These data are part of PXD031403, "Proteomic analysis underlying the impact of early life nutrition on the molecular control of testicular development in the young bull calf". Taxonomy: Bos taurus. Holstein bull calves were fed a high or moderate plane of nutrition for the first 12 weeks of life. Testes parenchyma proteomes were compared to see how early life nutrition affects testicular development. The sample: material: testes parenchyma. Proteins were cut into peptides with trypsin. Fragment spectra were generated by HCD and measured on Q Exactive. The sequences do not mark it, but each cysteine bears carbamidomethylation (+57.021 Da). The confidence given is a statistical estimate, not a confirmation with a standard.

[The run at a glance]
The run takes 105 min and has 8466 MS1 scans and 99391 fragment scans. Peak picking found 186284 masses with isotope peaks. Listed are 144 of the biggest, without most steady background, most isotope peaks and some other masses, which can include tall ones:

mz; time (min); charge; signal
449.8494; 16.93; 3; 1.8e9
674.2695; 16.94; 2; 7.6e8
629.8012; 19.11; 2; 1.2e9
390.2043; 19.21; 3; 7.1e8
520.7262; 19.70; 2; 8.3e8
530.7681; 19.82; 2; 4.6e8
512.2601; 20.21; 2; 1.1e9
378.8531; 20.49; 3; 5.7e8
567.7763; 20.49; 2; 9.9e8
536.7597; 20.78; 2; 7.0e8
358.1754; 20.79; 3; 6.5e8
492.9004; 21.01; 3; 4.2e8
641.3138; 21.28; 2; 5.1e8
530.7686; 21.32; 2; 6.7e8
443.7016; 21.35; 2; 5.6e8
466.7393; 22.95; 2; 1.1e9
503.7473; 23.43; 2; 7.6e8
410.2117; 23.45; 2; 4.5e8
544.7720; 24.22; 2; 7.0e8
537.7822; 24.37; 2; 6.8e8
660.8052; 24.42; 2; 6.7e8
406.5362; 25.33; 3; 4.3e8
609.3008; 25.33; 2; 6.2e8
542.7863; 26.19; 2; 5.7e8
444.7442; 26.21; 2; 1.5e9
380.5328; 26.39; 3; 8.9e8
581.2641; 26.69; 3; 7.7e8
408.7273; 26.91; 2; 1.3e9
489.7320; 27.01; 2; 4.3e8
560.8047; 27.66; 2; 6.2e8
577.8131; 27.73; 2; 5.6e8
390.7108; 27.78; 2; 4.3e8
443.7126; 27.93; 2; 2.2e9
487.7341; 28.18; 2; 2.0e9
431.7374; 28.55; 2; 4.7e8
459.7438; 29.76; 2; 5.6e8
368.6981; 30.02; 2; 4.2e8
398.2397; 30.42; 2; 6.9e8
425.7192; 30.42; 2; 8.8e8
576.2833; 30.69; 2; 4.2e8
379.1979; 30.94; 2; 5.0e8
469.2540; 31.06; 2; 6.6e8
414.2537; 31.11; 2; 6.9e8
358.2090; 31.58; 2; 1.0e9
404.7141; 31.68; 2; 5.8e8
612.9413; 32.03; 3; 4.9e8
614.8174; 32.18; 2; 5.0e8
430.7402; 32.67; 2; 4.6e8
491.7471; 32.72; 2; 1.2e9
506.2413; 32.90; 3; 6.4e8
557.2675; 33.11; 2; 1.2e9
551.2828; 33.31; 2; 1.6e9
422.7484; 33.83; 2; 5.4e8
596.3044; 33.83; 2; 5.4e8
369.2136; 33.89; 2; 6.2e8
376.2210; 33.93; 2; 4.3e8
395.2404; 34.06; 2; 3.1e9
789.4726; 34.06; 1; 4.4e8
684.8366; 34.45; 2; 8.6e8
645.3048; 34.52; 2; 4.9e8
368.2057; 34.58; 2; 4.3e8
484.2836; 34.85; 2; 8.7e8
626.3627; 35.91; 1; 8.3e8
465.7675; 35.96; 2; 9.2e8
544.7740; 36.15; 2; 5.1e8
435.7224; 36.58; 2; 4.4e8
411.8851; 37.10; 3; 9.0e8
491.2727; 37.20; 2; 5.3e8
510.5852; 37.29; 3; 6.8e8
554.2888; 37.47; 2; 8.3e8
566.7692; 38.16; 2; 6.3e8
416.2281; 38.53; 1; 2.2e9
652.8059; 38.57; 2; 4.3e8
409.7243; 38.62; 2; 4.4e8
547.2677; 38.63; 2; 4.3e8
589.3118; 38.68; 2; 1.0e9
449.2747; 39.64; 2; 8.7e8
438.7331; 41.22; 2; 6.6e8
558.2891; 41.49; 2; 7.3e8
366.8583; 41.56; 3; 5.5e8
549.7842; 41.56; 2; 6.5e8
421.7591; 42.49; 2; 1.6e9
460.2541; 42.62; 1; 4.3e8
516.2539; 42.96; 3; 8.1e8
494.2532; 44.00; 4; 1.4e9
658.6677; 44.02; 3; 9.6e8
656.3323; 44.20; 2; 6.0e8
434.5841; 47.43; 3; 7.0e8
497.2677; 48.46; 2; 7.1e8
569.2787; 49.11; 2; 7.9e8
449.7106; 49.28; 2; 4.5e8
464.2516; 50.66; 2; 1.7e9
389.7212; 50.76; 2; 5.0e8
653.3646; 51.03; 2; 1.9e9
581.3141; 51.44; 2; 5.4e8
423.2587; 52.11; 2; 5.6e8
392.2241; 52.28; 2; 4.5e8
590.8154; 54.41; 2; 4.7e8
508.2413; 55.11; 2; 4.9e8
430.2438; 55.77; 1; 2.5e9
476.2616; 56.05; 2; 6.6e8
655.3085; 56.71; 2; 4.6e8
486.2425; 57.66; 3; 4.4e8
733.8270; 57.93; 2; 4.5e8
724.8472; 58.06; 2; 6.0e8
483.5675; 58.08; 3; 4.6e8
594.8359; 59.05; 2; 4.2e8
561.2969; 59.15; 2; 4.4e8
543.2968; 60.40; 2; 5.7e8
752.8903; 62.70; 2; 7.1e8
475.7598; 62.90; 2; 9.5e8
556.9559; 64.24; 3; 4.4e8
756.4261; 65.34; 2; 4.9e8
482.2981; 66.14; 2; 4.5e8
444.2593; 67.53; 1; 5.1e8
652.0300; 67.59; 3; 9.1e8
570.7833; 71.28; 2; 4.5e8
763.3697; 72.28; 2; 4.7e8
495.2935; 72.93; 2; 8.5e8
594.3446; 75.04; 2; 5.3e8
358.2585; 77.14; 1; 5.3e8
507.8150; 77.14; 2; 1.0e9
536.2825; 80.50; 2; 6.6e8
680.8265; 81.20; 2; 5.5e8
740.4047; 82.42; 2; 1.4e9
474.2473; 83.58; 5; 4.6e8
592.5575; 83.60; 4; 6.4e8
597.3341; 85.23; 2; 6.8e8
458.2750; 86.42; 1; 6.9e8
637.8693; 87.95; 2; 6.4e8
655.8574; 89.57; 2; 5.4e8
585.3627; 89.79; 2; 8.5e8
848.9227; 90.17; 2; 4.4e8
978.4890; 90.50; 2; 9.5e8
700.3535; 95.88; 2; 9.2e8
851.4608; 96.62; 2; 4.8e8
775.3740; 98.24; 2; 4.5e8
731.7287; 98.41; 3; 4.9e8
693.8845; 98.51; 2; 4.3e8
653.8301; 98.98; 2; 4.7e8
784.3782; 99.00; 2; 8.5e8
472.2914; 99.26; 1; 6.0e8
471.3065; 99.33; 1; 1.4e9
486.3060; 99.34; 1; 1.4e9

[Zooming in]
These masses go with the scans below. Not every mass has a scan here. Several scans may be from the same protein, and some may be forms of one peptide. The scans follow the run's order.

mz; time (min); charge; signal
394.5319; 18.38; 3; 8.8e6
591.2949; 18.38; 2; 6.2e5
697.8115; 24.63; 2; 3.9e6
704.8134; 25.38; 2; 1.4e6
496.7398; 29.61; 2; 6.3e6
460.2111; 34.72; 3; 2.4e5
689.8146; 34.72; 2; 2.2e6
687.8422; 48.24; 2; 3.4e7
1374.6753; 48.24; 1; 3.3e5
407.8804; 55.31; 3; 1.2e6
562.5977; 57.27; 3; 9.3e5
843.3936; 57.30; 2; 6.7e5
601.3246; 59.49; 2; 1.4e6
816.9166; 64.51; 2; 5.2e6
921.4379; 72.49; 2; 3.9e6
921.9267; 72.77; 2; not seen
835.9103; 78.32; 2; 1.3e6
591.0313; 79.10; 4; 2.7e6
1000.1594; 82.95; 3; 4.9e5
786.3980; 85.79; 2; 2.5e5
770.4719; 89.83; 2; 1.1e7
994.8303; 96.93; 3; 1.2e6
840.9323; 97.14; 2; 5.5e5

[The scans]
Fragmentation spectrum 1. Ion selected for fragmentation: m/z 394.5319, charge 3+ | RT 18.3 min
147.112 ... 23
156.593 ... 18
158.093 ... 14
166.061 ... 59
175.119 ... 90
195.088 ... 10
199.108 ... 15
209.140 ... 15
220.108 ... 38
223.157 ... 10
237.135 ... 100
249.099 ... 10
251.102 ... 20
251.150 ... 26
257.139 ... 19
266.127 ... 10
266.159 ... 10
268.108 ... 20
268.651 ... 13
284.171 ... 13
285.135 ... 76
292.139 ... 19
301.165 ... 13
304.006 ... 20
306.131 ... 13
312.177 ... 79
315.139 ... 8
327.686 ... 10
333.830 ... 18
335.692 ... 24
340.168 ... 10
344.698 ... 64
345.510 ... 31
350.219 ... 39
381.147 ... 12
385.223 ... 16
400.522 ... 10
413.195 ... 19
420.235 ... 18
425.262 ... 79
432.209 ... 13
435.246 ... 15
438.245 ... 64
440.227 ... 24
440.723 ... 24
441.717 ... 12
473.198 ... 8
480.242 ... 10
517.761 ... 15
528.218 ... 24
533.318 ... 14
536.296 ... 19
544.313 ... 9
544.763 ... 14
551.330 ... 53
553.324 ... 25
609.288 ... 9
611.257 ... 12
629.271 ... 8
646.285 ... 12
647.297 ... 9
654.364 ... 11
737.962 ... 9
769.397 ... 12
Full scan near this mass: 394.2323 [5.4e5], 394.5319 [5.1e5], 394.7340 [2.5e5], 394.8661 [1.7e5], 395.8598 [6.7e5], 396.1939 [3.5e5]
Peaks accounted for: 156.593 y2++ | 158.093 y1-NH3 | 175.119 y1 | 257.139 a2 | 268.651 y4-NH3++ | 285.135 b2 | 306.131 b5-H2O++ | 312.177 y2 | 315.139 b5++ | 327.686 y5++ | 345.510 y8+++ | 413.195 b3 | 425.262 y3 | 440.227 y7-H2O++ | 440.723 y7-NH3++ | 473.198 internal QDTQ | 517.761 y8++ | 528.218 b4 | 536.296 y4-NH3 | 553.324 y4 | 611.257 b5-H2O | 629.271 b5 | 654.364 y5 | 769.397 y6
Likeliest peptide: FHQDTQLHR
Assignment confidence: 99%
Not ruled out: none found

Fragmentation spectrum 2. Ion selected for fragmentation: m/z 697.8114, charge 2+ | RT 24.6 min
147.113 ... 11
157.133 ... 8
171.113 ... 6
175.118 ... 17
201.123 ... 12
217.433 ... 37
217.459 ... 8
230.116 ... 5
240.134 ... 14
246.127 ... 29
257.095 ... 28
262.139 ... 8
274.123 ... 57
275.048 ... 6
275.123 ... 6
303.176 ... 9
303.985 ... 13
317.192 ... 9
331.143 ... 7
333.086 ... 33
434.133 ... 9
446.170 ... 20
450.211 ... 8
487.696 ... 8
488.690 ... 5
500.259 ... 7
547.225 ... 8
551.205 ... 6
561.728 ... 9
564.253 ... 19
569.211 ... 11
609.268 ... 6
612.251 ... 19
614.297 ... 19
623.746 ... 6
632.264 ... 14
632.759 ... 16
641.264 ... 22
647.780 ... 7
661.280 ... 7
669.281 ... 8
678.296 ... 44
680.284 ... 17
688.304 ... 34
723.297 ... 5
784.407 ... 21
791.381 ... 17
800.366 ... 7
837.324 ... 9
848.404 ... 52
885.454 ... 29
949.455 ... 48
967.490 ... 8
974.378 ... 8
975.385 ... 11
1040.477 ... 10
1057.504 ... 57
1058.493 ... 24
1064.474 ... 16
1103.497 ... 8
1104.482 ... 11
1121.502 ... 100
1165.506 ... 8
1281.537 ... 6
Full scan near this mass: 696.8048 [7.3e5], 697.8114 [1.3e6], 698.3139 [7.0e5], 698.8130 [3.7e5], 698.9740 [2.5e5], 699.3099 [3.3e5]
Peaks accounted for: 171.113 internal GL | 175.118 y1 | 246.127 a2 | 274.123 b2 | 303.176 y2 | 331.143 b3 | 333.086 internal CGD | 434.133 internal CGDT | 446.170 b4 | 450.211 y3 | 500.259 y4-CH4SO | 564.253 y4 | 609.268 y11-CH4SO++ | 614.297 y5-CH4SO | 632.264 y11-H2O++ | 632.759 y11-NH3++ | 641.264 y11++ | 661.280 y5-NH3 | 678.296 y5 | 784.407 y7-CH4SO | 791.381 y6 | 848.404 y7 | 885.454 y8-CH4SO | 949.455 y8 | 1057.504 y10-CH4SO | 1064.474 y9 | 1103.497 y10-H2O | 1104.482 y10-NH3 | 1121.502 y10 | 1281.537 y11
Likeliest peptide: LCGDTGLNNM[+15.9949]QR
Assignment confidence: 99%
Not ruled out: none found

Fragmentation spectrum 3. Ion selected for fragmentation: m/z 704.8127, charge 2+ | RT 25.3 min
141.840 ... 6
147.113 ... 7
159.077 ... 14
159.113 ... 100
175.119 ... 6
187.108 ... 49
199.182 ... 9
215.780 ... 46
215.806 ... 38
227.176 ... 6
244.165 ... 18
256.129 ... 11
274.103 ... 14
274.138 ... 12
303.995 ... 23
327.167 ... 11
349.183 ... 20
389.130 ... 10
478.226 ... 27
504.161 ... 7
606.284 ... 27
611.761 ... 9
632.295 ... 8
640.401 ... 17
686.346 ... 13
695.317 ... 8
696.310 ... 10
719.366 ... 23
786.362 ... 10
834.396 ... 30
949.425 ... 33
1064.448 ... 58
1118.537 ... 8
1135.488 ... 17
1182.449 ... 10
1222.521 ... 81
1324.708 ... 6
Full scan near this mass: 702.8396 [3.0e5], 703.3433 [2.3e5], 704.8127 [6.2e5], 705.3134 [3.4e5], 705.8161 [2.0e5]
Peaks accounted for: 159.077 internal SA | 159.113 a2 | 175.119 y1 | 187.108 b2 | 256.129 b3-H2O | 274.103 internal SAD | 274.138 b3 | 327.167 b4-H2O | 349.183 y3 | 389.130 internal SADD | 478.226 y4 | 606.284 y5 | 611.761 y11++ | 719.366 y6 | 834.396 y7 | 949.425 y8 | 1064.448 y9 | 1135.488 y10 | 1222.521 y11
Likeliest peptide: SVSADDDLQESSR
Assignment confidence: 99%
Not ruled out: none found

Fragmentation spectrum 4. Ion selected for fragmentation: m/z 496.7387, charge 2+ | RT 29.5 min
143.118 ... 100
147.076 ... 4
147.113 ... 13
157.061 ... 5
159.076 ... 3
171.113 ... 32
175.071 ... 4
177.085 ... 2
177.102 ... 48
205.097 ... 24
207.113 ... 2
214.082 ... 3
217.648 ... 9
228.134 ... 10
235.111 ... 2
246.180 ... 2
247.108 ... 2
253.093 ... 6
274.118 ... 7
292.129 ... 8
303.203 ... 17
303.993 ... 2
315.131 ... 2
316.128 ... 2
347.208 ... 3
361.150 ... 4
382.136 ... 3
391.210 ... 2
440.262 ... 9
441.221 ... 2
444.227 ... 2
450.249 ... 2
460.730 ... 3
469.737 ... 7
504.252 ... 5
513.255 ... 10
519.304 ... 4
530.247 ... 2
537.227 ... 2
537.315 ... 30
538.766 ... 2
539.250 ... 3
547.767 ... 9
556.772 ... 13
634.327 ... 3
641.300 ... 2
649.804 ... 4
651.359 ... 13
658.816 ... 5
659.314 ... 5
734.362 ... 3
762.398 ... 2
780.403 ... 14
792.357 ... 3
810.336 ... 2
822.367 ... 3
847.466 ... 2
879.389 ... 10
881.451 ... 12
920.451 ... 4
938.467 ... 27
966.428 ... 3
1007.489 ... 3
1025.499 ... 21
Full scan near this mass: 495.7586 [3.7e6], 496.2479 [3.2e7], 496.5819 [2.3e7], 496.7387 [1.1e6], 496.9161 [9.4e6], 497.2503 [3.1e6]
Peaks accounted for: no assignments
Likeliest peptide: no confident match

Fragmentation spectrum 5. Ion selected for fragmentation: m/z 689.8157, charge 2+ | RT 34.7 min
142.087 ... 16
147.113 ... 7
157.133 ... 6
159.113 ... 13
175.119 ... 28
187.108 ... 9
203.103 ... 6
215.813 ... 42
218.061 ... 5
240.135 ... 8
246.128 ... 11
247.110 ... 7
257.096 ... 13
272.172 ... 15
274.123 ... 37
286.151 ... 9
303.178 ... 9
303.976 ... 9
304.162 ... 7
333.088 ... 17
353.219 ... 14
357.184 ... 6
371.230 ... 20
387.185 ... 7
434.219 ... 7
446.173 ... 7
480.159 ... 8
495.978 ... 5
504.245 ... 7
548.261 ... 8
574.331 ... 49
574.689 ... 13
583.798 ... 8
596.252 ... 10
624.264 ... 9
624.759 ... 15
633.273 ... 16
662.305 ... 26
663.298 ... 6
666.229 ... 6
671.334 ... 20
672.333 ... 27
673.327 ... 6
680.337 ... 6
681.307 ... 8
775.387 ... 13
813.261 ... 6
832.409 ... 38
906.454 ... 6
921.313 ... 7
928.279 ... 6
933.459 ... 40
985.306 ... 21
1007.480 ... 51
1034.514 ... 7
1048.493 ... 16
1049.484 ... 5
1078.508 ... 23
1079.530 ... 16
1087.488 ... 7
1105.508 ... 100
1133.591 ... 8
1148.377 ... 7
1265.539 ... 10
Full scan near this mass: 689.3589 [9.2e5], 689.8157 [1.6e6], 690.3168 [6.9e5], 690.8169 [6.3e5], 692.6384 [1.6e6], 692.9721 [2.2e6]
Relative to scan 2, the neutral mass is about 15.99 Da lighter. The peaks in common include that scan's b2, b4, y1 and y2. Shifted by that mass: scan 2's y3 to 434.219, y4 to 548.261, y5 to 662.305, y6 to 775.387, y7 to 832.409.
Peaks accounted for: 175.119 y1 | 218.061 internal CG | 246.128 a2 | 274.123 b2 | 286.151 y2-NH3 | 303.178 y2 | 333.088 internal CGD | 387.185 internal DTGL | 434.219 y3 | 446.173 b4 | 548.261 y4 | 624.264 y11-H2O++ | 624.759 y11-NH3++ | 633.273 y11++ | 662.305 y5 | 681.307 parent-NH3++ | 775.387 y6 | 832.409 y7 | 933.459 y8 | 1048.493 y9 | 1087.488 y10-H2O | 1105.508 y10 | 1265.539 y11
Likeliest peptide: LCGDTGLNNMQR
Assignment confidence: 99%
Not ruled out: none found

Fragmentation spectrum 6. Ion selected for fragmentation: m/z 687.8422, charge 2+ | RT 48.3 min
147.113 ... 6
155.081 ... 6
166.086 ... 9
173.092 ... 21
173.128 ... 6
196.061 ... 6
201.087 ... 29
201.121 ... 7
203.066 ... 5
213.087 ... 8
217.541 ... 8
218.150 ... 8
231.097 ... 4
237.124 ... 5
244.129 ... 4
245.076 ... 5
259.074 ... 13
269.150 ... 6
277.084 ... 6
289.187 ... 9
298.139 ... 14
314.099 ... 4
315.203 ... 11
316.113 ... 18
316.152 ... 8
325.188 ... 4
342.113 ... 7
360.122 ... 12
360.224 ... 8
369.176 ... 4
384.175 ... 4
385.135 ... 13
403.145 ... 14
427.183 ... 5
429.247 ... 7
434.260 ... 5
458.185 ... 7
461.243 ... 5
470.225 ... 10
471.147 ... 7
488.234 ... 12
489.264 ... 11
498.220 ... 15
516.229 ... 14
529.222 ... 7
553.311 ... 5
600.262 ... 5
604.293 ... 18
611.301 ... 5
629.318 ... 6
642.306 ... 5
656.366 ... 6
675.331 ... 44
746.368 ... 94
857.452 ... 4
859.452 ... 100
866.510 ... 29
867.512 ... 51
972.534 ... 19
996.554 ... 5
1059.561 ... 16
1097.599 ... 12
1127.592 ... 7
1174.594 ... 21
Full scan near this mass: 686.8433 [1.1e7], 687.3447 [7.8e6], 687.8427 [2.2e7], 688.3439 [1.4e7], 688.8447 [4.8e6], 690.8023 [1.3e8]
Peaks accounted for: 147.113 y1 | 173.092 a2 | 201.087 b2 | 201.121 y2-NH3 | 203.066 internal DS | 218.150 y2 | 245.076 internal ED | 289.187 y3 | 298.139 internal DSL-H2O | 316.113 b3 | 316.152 internal DSL | 360.224 y4 | 385.135 b4-H2O | 403.145 b4 | 488.234 a5 | 489.264 y5 | 498.220 b5-H2O | 516.229 b5 | 604.293 y6 | 611.301 b6-H2O | 629.318 b6 | 675.331 y7 | 746.368 y8 | 859.452 y9 | 972.534 y10 | 1059.561 y11 | 1174.594 y12
Likeliest peptide: AEDSLLAADEAAAK
Assignment confidence: 99%
Not ruled out: none found

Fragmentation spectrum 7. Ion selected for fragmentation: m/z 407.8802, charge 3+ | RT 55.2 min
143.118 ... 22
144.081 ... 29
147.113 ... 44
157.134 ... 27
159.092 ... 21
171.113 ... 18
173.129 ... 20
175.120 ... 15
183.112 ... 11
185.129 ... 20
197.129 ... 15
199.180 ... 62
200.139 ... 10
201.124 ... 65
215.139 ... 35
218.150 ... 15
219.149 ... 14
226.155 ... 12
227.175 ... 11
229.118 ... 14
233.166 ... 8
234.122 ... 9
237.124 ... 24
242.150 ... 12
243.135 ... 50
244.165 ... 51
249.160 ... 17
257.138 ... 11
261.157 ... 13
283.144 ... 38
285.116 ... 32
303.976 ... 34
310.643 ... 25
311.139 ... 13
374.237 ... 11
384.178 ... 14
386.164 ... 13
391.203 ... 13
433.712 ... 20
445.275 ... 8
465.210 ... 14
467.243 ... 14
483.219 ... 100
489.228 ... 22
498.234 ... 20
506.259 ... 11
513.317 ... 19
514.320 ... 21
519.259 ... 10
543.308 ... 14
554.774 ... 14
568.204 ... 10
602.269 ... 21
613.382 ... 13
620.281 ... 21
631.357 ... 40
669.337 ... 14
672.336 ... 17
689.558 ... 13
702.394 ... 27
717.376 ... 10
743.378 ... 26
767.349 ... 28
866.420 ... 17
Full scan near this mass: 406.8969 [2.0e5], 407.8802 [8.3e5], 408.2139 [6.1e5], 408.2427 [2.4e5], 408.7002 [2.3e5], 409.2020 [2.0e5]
Peaks accounted for: 199.180 a2 | 227.175 b2 | 285.116 y2 | 310.643 y5++ | 384.178 y6++ | 386.164 y3 | 433.712 y7++ | 465.210 y4-H2O | 483.219 y4 | 489.228 y8-H2O++ | 498.234 y8++ | 554.774 y9++ | 602.269 y5-H2O | 620.281 y5 | 767.349 y6 | 866.420 y7
Likeliest peptide: ILEVFHPTHE
Assignment confidence: 99%
Not ruled out: none found

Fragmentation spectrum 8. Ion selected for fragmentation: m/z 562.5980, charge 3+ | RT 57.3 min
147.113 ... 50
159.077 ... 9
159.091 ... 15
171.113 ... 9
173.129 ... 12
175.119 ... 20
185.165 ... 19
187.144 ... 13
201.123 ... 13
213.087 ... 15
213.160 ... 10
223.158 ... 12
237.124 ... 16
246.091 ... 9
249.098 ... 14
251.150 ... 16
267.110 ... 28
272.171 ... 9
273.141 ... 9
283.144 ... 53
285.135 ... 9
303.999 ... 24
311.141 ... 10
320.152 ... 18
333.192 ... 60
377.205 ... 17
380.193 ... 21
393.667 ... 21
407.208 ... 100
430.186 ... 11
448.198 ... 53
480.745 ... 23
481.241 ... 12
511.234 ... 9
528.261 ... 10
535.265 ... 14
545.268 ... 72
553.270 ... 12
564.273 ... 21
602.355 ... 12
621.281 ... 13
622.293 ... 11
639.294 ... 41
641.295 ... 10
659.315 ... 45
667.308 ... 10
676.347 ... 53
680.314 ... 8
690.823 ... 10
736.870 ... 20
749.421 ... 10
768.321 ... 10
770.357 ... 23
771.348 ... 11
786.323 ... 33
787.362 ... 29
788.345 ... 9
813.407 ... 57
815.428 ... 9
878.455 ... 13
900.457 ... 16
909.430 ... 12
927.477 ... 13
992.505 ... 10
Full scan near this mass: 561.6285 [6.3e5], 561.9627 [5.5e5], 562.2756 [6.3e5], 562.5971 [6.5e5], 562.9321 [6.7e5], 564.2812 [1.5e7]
Peaks accounted for: 147.113 y1 | 159.091 imm W | 213.087 internal PD | 249.098 b2-H2O | 251.150 internal HI | 267.110 b2 | 273.141 y4++ | 311.141 b5-H2O++ | 320.152 b5++ | 333.192 y2 | 380.193 b3 | 393.667 b6++ | 511.234 b4 | 545.268 y4 | 621.281 b5-H2O | 639.294 b5 | 641.295 y5-H2O | 659.315 y5 | 768.321 b6-H2O | 770.357 y6-NH3 | 786.323 b6 | 787.362 y6 | 900.457 y7
Likeliest peptide: EHIMQM[+15.9949]LQNPDWK
Assignment confidence: 99%
Not ruled out: none found

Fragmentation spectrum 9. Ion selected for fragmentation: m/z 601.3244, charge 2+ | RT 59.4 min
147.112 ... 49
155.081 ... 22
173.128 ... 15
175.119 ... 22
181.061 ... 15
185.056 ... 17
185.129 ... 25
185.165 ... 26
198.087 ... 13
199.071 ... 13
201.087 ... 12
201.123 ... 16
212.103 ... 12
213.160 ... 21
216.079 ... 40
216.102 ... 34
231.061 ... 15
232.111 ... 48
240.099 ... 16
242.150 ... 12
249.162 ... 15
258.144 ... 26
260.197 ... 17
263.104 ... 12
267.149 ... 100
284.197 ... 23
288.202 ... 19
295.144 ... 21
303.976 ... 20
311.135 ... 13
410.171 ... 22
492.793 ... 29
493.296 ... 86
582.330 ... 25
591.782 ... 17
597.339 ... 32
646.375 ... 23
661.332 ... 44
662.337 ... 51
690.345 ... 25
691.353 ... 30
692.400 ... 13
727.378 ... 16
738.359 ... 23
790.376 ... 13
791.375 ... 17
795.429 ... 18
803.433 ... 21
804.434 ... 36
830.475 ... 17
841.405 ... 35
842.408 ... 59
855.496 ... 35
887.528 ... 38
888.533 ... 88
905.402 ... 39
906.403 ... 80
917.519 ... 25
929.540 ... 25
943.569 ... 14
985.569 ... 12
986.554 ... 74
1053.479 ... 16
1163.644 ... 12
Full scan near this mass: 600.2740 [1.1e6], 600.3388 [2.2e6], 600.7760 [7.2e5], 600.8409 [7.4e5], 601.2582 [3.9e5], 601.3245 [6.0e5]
Peaks accounted for: 147.112 y1 | 198.087 b2-H2O | 199.071 b2-NH3 | 260.197 y2 | 646.375 y6 | 929.540 y9 | 986.554 y10
Likeliest peptide: SQGPSVDLSALK
Assignment confidence: 90%
Not ruled out: none found
Apparently also in the isolation window: FFDEPM[+15.9949]ELR, 2+, precursor 600.27. Ions: 175.119 y1 | 288.202 y2 | 295.144 b2 | 410.171 b3 | 661.332 y5 | 790.376 y6 | 905.402 y7

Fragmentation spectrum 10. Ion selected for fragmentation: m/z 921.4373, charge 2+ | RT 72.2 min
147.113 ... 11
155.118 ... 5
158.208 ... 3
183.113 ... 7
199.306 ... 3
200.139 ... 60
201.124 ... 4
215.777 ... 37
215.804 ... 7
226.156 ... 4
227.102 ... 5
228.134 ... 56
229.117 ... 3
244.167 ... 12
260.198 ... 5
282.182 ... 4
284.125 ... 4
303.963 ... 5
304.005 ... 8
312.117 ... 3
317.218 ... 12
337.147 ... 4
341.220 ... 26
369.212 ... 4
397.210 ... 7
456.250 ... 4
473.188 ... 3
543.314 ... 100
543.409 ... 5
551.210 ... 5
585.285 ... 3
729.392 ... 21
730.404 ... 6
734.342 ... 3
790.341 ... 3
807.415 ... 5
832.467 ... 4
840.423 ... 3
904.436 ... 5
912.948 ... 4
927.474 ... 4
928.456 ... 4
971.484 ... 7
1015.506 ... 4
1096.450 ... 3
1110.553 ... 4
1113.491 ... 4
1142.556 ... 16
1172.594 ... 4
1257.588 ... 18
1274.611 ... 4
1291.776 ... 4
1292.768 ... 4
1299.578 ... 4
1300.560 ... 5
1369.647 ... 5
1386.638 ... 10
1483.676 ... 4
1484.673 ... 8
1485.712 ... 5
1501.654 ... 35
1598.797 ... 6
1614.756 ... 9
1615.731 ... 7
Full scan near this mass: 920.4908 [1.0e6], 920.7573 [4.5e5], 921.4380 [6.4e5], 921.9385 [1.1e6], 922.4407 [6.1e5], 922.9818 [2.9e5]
Peaks accounted for: 147.113 y1 | 200.139 a2 | 201.124 internal ID-CO | 227.102 internal PE | 228.134 b2 | 229.117 internal ID | 260.198 y2 | 284.125 internal PEG | 317.218 y3 | 341.220 b3 | 397.210 internal PEGL | 456.250 b4 | 473.188 internal IDED | 543.314 y5 | 585.285 b5 | 729.392 y6 | 840.423 y7-NH3 | 971.484 y8 | 1096.450 b10-NH3 | 1113.491 b10 | 1142.556 y10 | 1257.588 y11 | 1299.578 b11 | 1386.638 y12 | 1501.654 y13 | 1614.756 y14
Likeliest peptide: NLIDEDGNNQWPEGLK
Assignment confidence: 99%
Not ruled out: none found

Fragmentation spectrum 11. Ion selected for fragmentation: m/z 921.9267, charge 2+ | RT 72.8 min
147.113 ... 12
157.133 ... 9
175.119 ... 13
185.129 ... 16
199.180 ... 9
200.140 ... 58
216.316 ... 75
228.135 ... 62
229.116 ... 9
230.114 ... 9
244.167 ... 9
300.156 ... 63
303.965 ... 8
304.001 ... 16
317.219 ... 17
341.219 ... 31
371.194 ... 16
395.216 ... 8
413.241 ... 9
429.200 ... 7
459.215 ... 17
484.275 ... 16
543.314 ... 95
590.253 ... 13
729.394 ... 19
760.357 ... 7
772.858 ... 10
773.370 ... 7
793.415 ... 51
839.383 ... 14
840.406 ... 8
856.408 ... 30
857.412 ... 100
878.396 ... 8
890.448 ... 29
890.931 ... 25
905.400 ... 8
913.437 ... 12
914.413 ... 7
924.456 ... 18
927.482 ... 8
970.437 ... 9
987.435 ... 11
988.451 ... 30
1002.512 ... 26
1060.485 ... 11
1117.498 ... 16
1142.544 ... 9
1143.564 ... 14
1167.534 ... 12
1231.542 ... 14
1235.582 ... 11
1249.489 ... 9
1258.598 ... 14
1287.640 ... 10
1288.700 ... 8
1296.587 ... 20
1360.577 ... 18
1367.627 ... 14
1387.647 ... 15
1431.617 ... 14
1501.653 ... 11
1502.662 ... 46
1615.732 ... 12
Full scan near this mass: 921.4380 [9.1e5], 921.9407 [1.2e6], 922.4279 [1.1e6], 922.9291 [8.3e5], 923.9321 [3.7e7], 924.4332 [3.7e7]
Peaks accounted for: 147.113 y1 | 200.140 a2 | 228.135 b2 | 300.156 internal EGL | 317.219 y3 | 341.219 b3 | 543.314 y5 | 729.394 y6 | 1615.732 y14
Likeliest peptide: NLIDEDGNN[+0.9840]QWPEGLK
Assignment confidence: 35%
Not ruled out: NLIDEDGN[+0.9840]NQWPEGLK (confidence 30%); NLIDEDGNNQ[+0.9840]WPEGLK (confidence 20%)

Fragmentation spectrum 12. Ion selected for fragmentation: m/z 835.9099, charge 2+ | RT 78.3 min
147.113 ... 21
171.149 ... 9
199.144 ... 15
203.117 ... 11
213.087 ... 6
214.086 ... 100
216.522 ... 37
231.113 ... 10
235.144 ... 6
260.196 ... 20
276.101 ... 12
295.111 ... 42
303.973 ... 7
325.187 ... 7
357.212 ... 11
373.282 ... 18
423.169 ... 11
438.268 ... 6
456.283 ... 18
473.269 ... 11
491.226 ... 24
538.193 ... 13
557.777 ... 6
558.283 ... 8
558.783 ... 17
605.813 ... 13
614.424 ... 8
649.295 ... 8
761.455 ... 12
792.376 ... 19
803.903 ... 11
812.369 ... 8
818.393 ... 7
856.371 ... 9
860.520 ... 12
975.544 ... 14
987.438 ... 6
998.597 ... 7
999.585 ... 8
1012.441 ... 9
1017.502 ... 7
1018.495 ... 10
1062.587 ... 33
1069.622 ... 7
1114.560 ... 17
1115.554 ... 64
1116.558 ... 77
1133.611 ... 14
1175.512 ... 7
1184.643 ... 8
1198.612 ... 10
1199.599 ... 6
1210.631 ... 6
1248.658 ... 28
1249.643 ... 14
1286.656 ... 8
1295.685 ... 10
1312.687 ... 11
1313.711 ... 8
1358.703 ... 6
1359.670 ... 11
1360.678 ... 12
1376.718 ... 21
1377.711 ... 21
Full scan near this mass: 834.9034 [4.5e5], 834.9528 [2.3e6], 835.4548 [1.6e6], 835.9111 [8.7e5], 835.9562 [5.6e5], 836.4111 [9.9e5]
Peaks accounted for: 147.113 y1 | 231.113 b2-CH4SO | 260.196 y2 | 295.111 b2 | 373.282 y3 | 423.169 b3 | 538.193 b4 | 614.424 y5 | 761.455 y6 | 860.520 y7 | 975.544 y8 | 1062.587 y9 | 1069.622 y10-CH4SO | 1133.611 y10 | 1248.658 y11 | 1358.703 y12-H2O | 1359.670 y12-NH3 | 1360.678 y12-NH3 M+1 | 1376.718 y12 | 1377.711 y12 M+1
Likeliest peptide: FM[+15.9949]QDASDVM[+15.9949]QLLLK
Assignment confidence: 99%
Not ruled out: none found

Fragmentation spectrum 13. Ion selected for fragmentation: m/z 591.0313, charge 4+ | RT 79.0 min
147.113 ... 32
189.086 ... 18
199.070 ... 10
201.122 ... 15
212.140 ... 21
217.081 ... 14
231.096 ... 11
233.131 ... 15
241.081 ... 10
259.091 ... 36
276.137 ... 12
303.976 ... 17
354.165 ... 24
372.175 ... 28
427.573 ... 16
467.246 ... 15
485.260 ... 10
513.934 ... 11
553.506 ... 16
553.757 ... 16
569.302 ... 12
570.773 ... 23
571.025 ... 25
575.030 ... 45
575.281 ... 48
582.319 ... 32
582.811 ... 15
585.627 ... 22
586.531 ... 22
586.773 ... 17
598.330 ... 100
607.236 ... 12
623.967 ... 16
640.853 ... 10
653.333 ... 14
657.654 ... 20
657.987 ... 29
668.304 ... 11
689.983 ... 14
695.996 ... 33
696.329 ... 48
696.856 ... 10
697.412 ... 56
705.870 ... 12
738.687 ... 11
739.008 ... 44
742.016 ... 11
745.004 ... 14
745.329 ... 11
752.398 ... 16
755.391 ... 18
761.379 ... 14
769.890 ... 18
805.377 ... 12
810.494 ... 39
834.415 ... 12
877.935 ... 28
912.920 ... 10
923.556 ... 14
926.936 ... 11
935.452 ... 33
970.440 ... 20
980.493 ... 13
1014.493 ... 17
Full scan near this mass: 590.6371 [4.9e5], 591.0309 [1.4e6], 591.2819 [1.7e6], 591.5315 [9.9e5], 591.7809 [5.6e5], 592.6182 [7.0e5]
Peaks accounted for: no assignments
Likeliest peptide: no peptide assigned

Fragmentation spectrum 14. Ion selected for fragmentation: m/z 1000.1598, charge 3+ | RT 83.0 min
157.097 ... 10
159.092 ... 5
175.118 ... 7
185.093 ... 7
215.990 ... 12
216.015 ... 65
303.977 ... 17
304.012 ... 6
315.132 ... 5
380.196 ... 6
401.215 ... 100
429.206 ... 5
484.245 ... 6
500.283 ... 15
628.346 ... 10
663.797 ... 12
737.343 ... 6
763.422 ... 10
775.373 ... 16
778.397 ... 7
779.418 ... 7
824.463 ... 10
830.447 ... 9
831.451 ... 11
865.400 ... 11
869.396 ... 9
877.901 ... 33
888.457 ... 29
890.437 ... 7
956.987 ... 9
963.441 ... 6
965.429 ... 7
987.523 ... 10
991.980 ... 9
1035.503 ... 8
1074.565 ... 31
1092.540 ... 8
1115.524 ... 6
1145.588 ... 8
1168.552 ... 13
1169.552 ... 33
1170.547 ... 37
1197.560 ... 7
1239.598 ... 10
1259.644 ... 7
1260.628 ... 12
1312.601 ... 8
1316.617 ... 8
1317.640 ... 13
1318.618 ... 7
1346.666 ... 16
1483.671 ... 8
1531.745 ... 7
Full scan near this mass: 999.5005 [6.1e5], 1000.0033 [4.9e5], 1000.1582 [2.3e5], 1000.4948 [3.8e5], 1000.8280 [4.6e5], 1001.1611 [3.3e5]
Peaks accounted for: 157.097 internal GV | 175.118 y1 | 315.132 internal EQG | 401.215 y3 | 500.283 y4 | 628.346 y5 | 775.373 y6 | 778.397 b8 | 824.463 y7-CH4SO | 888.457 y7 | 890.437 b9-NH3 | 987.523 y8 | 1035.503 b10 | 1074.565 y9 | 1092.540 b11 | 1145.588 y10 | 1239.598 b12 | 1259.644 y11 | 1260.628 y23++ | 1317.640 y24++ | 1346.666 y12
Likeliest peptide: VAPPNADLEQGFQEGVSNASVIM[+15.9949]QVPER
Assignment confidence: 99%
Not ruled out: none found

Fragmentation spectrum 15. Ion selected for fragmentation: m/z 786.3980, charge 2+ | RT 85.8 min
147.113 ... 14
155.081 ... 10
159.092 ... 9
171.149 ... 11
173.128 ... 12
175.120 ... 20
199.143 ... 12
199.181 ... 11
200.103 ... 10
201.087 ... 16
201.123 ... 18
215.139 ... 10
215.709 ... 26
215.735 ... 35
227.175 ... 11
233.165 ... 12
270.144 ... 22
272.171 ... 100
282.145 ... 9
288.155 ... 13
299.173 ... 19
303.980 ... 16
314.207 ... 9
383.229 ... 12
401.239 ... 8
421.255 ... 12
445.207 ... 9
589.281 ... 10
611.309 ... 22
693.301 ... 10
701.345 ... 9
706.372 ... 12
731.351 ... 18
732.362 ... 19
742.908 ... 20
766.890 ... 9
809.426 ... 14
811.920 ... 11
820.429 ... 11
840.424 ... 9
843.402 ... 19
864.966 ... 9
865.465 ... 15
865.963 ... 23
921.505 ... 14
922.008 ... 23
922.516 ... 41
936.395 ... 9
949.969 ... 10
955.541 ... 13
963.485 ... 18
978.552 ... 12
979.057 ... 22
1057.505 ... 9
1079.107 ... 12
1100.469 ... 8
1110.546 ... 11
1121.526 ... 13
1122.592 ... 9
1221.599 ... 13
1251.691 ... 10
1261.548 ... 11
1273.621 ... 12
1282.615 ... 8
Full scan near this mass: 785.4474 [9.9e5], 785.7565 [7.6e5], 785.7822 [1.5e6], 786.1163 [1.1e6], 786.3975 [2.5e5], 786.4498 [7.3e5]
Peaks accounted for: 175.120 y1 | 200.103 b2 | 272.171 y2 | 282.145 b3-NH3 | 299.173 b3 | 445.207 b4-NH3 | 963.485 y8 | 1110.546 y9 | 1273.621 y10 | 1282.615 b11-H2O
Likeliest peptide: QAVYFFNTTLDPR
Assignment confidence: 99%
Not ruled out: none found

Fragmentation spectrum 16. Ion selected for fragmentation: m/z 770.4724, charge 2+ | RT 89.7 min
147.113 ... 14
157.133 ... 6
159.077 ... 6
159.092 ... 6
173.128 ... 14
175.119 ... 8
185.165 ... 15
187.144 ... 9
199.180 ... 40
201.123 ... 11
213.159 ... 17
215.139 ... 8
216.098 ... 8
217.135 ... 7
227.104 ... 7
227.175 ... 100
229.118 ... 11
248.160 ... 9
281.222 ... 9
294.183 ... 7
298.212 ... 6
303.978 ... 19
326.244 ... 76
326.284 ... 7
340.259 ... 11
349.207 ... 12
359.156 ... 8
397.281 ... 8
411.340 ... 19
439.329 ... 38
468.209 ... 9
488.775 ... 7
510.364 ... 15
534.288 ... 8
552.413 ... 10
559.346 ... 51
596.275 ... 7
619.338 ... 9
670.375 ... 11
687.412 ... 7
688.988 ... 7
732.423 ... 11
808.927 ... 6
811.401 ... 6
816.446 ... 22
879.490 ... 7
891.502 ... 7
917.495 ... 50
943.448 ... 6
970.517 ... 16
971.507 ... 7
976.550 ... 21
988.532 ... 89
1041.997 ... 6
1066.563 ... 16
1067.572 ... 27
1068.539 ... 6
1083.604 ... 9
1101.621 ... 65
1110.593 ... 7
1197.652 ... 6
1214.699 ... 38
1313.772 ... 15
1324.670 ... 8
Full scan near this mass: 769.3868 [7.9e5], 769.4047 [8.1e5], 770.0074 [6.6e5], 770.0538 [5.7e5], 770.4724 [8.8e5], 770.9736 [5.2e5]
Peaks accounted for: 147.113 y1 | 185.165 internal LV-CO | 187.144 internal LT-CO | 199.180 a2 | 213.159 internal LV | 215.139 internal LT | 227.175 b2 | 248.160 y2 | 298.212 internal ILA | 326.244 b3 | 349.207 y3 | 359.156 internal TEQ | 397.281 internal VILA | 439.329 b4 | 552.413 b5 | 559.346 y5 | 670.375 y6-NH3 | 816.446 y7 | 917.495 y8 | 970.517 y9-H2O | 971.507 y9-NH3 | 988.532 y9 | 1083.604 y10-H2O | 1101.621 y10 | 1214.699 y11 | 1313.772 y12
Likeliest peptide: LLVILATEQPLTTK
Assignment confidence: 99%
Not ruled out: none found

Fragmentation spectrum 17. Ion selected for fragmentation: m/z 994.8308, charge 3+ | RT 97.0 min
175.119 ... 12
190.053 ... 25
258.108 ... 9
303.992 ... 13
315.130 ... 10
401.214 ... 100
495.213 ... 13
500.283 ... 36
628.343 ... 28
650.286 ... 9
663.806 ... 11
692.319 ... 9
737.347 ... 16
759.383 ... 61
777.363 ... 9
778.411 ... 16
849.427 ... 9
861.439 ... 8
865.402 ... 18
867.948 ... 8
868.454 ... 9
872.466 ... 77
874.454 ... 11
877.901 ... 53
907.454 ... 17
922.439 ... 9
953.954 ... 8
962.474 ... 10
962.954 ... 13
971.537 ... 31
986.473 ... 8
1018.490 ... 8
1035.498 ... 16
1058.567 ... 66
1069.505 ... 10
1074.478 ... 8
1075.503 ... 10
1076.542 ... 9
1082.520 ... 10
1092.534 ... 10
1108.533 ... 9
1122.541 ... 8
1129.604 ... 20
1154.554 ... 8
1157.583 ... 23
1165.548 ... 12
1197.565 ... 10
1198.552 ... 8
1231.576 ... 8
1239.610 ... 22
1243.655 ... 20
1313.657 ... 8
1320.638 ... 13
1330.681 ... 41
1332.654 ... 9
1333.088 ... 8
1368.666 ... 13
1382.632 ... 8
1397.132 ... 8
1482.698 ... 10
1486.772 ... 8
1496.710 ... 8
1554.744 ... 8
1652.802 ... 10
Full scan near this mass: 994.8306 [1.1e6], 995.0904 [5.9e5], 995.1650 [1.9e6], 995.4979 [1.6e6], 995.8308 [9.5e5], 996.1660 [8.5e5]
Relative to scan 14, the neutral mass is about 15.99 Da lighter. The peaks in common include that scan's b8, b11, b12, y1, y3, y4 and y5. Moved by the same mass: that scan's y6 to 759.383, y7 to 872.466, y8 to 971.537, y9 to 1058.567, y10 to 1129.604.
Peaks accounted for: 175.119 y1 | 258.108 internal EQ | 315.130 internal EQG | 401.214 y3 | 500.283 y4 | 628.343 y5 | 759.383 y6 | 778.411 b8 | 872.466 y7 | 907.454 b9 | 971.537 y8 | 1018.490 b10-NH3 | 1058.567 y9 | 1075.503 b11-NH3 | 1092.534 b11 | 1129.604 y10 | 1239.610 b12 | 1243.655 y11 | 1313.657 y12-NH3 | 1330.681 y12 | 1486.772 y14 | 1496.710 b14 | 1652.802 b16
Likeliest peptide: VAPPNADLEQGFQEGVSNASVIMQVPER
Assignment confidence: 99%
Not ruled out: none found

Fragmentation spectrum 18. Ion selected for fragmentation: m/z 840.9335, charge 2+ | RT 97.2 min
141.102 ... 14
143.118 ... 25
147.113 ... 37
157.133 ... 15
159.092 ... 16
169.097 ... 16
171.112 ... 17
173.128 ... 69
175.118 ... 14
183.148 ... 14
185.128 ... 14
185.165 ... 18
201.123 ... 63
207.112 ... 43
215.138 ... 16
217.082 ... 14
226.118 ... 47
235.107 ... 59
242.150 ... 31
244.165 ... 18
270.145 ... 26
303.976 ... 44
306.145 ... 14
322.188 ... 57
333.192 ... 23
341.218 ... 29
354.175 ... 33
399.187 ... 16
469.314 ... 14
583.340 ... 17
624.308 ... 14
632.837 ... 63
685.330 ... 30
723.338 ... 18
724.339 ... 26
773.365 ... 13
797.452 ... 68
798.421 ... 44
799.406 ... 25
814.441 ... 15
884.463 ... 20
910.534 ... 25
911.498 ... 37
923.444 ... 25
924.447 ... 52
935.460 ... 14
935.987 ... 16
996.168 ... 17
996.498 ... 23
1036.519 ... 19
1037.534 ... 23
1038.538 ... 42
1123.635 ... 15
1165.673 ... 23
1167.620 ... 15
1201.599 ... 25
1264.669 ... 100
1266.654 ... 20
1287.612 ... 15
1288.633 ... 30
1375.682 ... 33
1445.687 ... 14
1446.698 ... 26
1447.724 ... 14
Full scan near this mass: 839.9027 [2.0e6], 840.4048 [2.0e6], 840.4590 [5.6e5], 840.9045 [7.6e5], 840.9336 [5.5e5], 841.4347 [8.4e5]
Peaks accounted for: 173.128 a2 | 175.118 y1 | 201.123 b2 | 270.145 b3-H2O | 322.188 y2 | 354.175 internal PQQ | 399.187 b4-H2O | 632.837 y10++ | 685.330 y5 | 798.421 y6 | 911.498 y7 | 1167.620 y9 | 1264.669 y10
Likeliest peptide: SLSEPQQILTFDFR
Assignment confidence: 99%
Not ruled out: none found

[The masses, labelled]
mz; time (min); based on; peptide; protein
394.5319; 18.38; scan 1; FHQDTQLHR; SIL1
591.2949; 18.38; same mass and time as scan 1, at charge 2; FHQDTQLHR; SIL1
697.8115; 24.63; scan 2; LCGDTGLNNM[+15.9949]QR; IPO5
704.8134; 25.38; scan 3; SVSADDDLQESSR; NELFE
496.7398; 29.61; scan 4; not assigned; -
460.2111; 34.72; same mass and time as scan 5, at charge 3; LCGDTGLNNMQR; IPO5
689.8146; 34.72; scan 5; LCGDTGLNNMQR; IPO5
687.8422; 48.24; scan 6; AEDSLLAADEAAAK; TPM1
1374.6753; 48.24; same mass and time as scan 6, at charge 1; AEDSLLAADEAAAK; TPM1
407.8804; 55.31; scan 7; ILEVFHPTHE; SIL1
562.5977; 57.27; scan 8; EHIMQM[+15.9949]LQNPDWK; IPO5
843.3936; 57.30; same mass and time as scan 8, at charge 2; EHIMQM[+15.9949]LQNPDWK; IPO5
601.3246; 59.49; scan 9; SQGPSVDLSALK; FMNL1
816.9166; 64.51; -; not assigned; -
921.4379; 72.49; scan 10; NLIDEDGNNQWPEGLK; IPO5
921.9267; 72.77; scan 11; NLIDEDGNN[+0.9840]QWPEGLK (site uncertain); IPO5
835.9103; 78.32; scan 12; FM[+15.9949]QDASDVM[+15.9949]QLLLK; IPO5
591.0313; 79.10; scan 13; not assigned; -
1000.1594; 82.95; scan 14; VAPPNADLEQGFQEGVSNASVIM[+15.9949]QVPER; MFF
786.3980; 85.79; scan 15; QAVYFFNTTLDPR; PRMT7
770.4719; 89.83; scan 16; LLVILATEQPLTTK; SIL1
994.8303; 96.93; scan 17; VAPPNADLEQGFQEGVSNASVIMQVPER; MFF
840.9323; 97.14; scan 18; SLSEPQQILTFDFR; PRMT7

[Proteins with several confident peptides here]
- Scans 1, 7 and 16: 3 peptides of Nucleotide exchange factor SIL1 (SIL1, Q32KV6). These scans cover residues 63-72, 274-287 and 413-421 of its 462 residues.
- Scans 2, 5, 8, 10, 11 and 12: 4 peptides of Importin 5 (IPO5, A0ABI0P597). These scans cover residues 119-134, 265-276, 361-373 and 573-586 of its 1097 residues.
- Scans 15 and 18: 2 peptides of Protein arginine N-methyltransferase 7 (PRMT7, A6QQV6). These scans cover residues 573-586 and 647-659 of its 695 residues.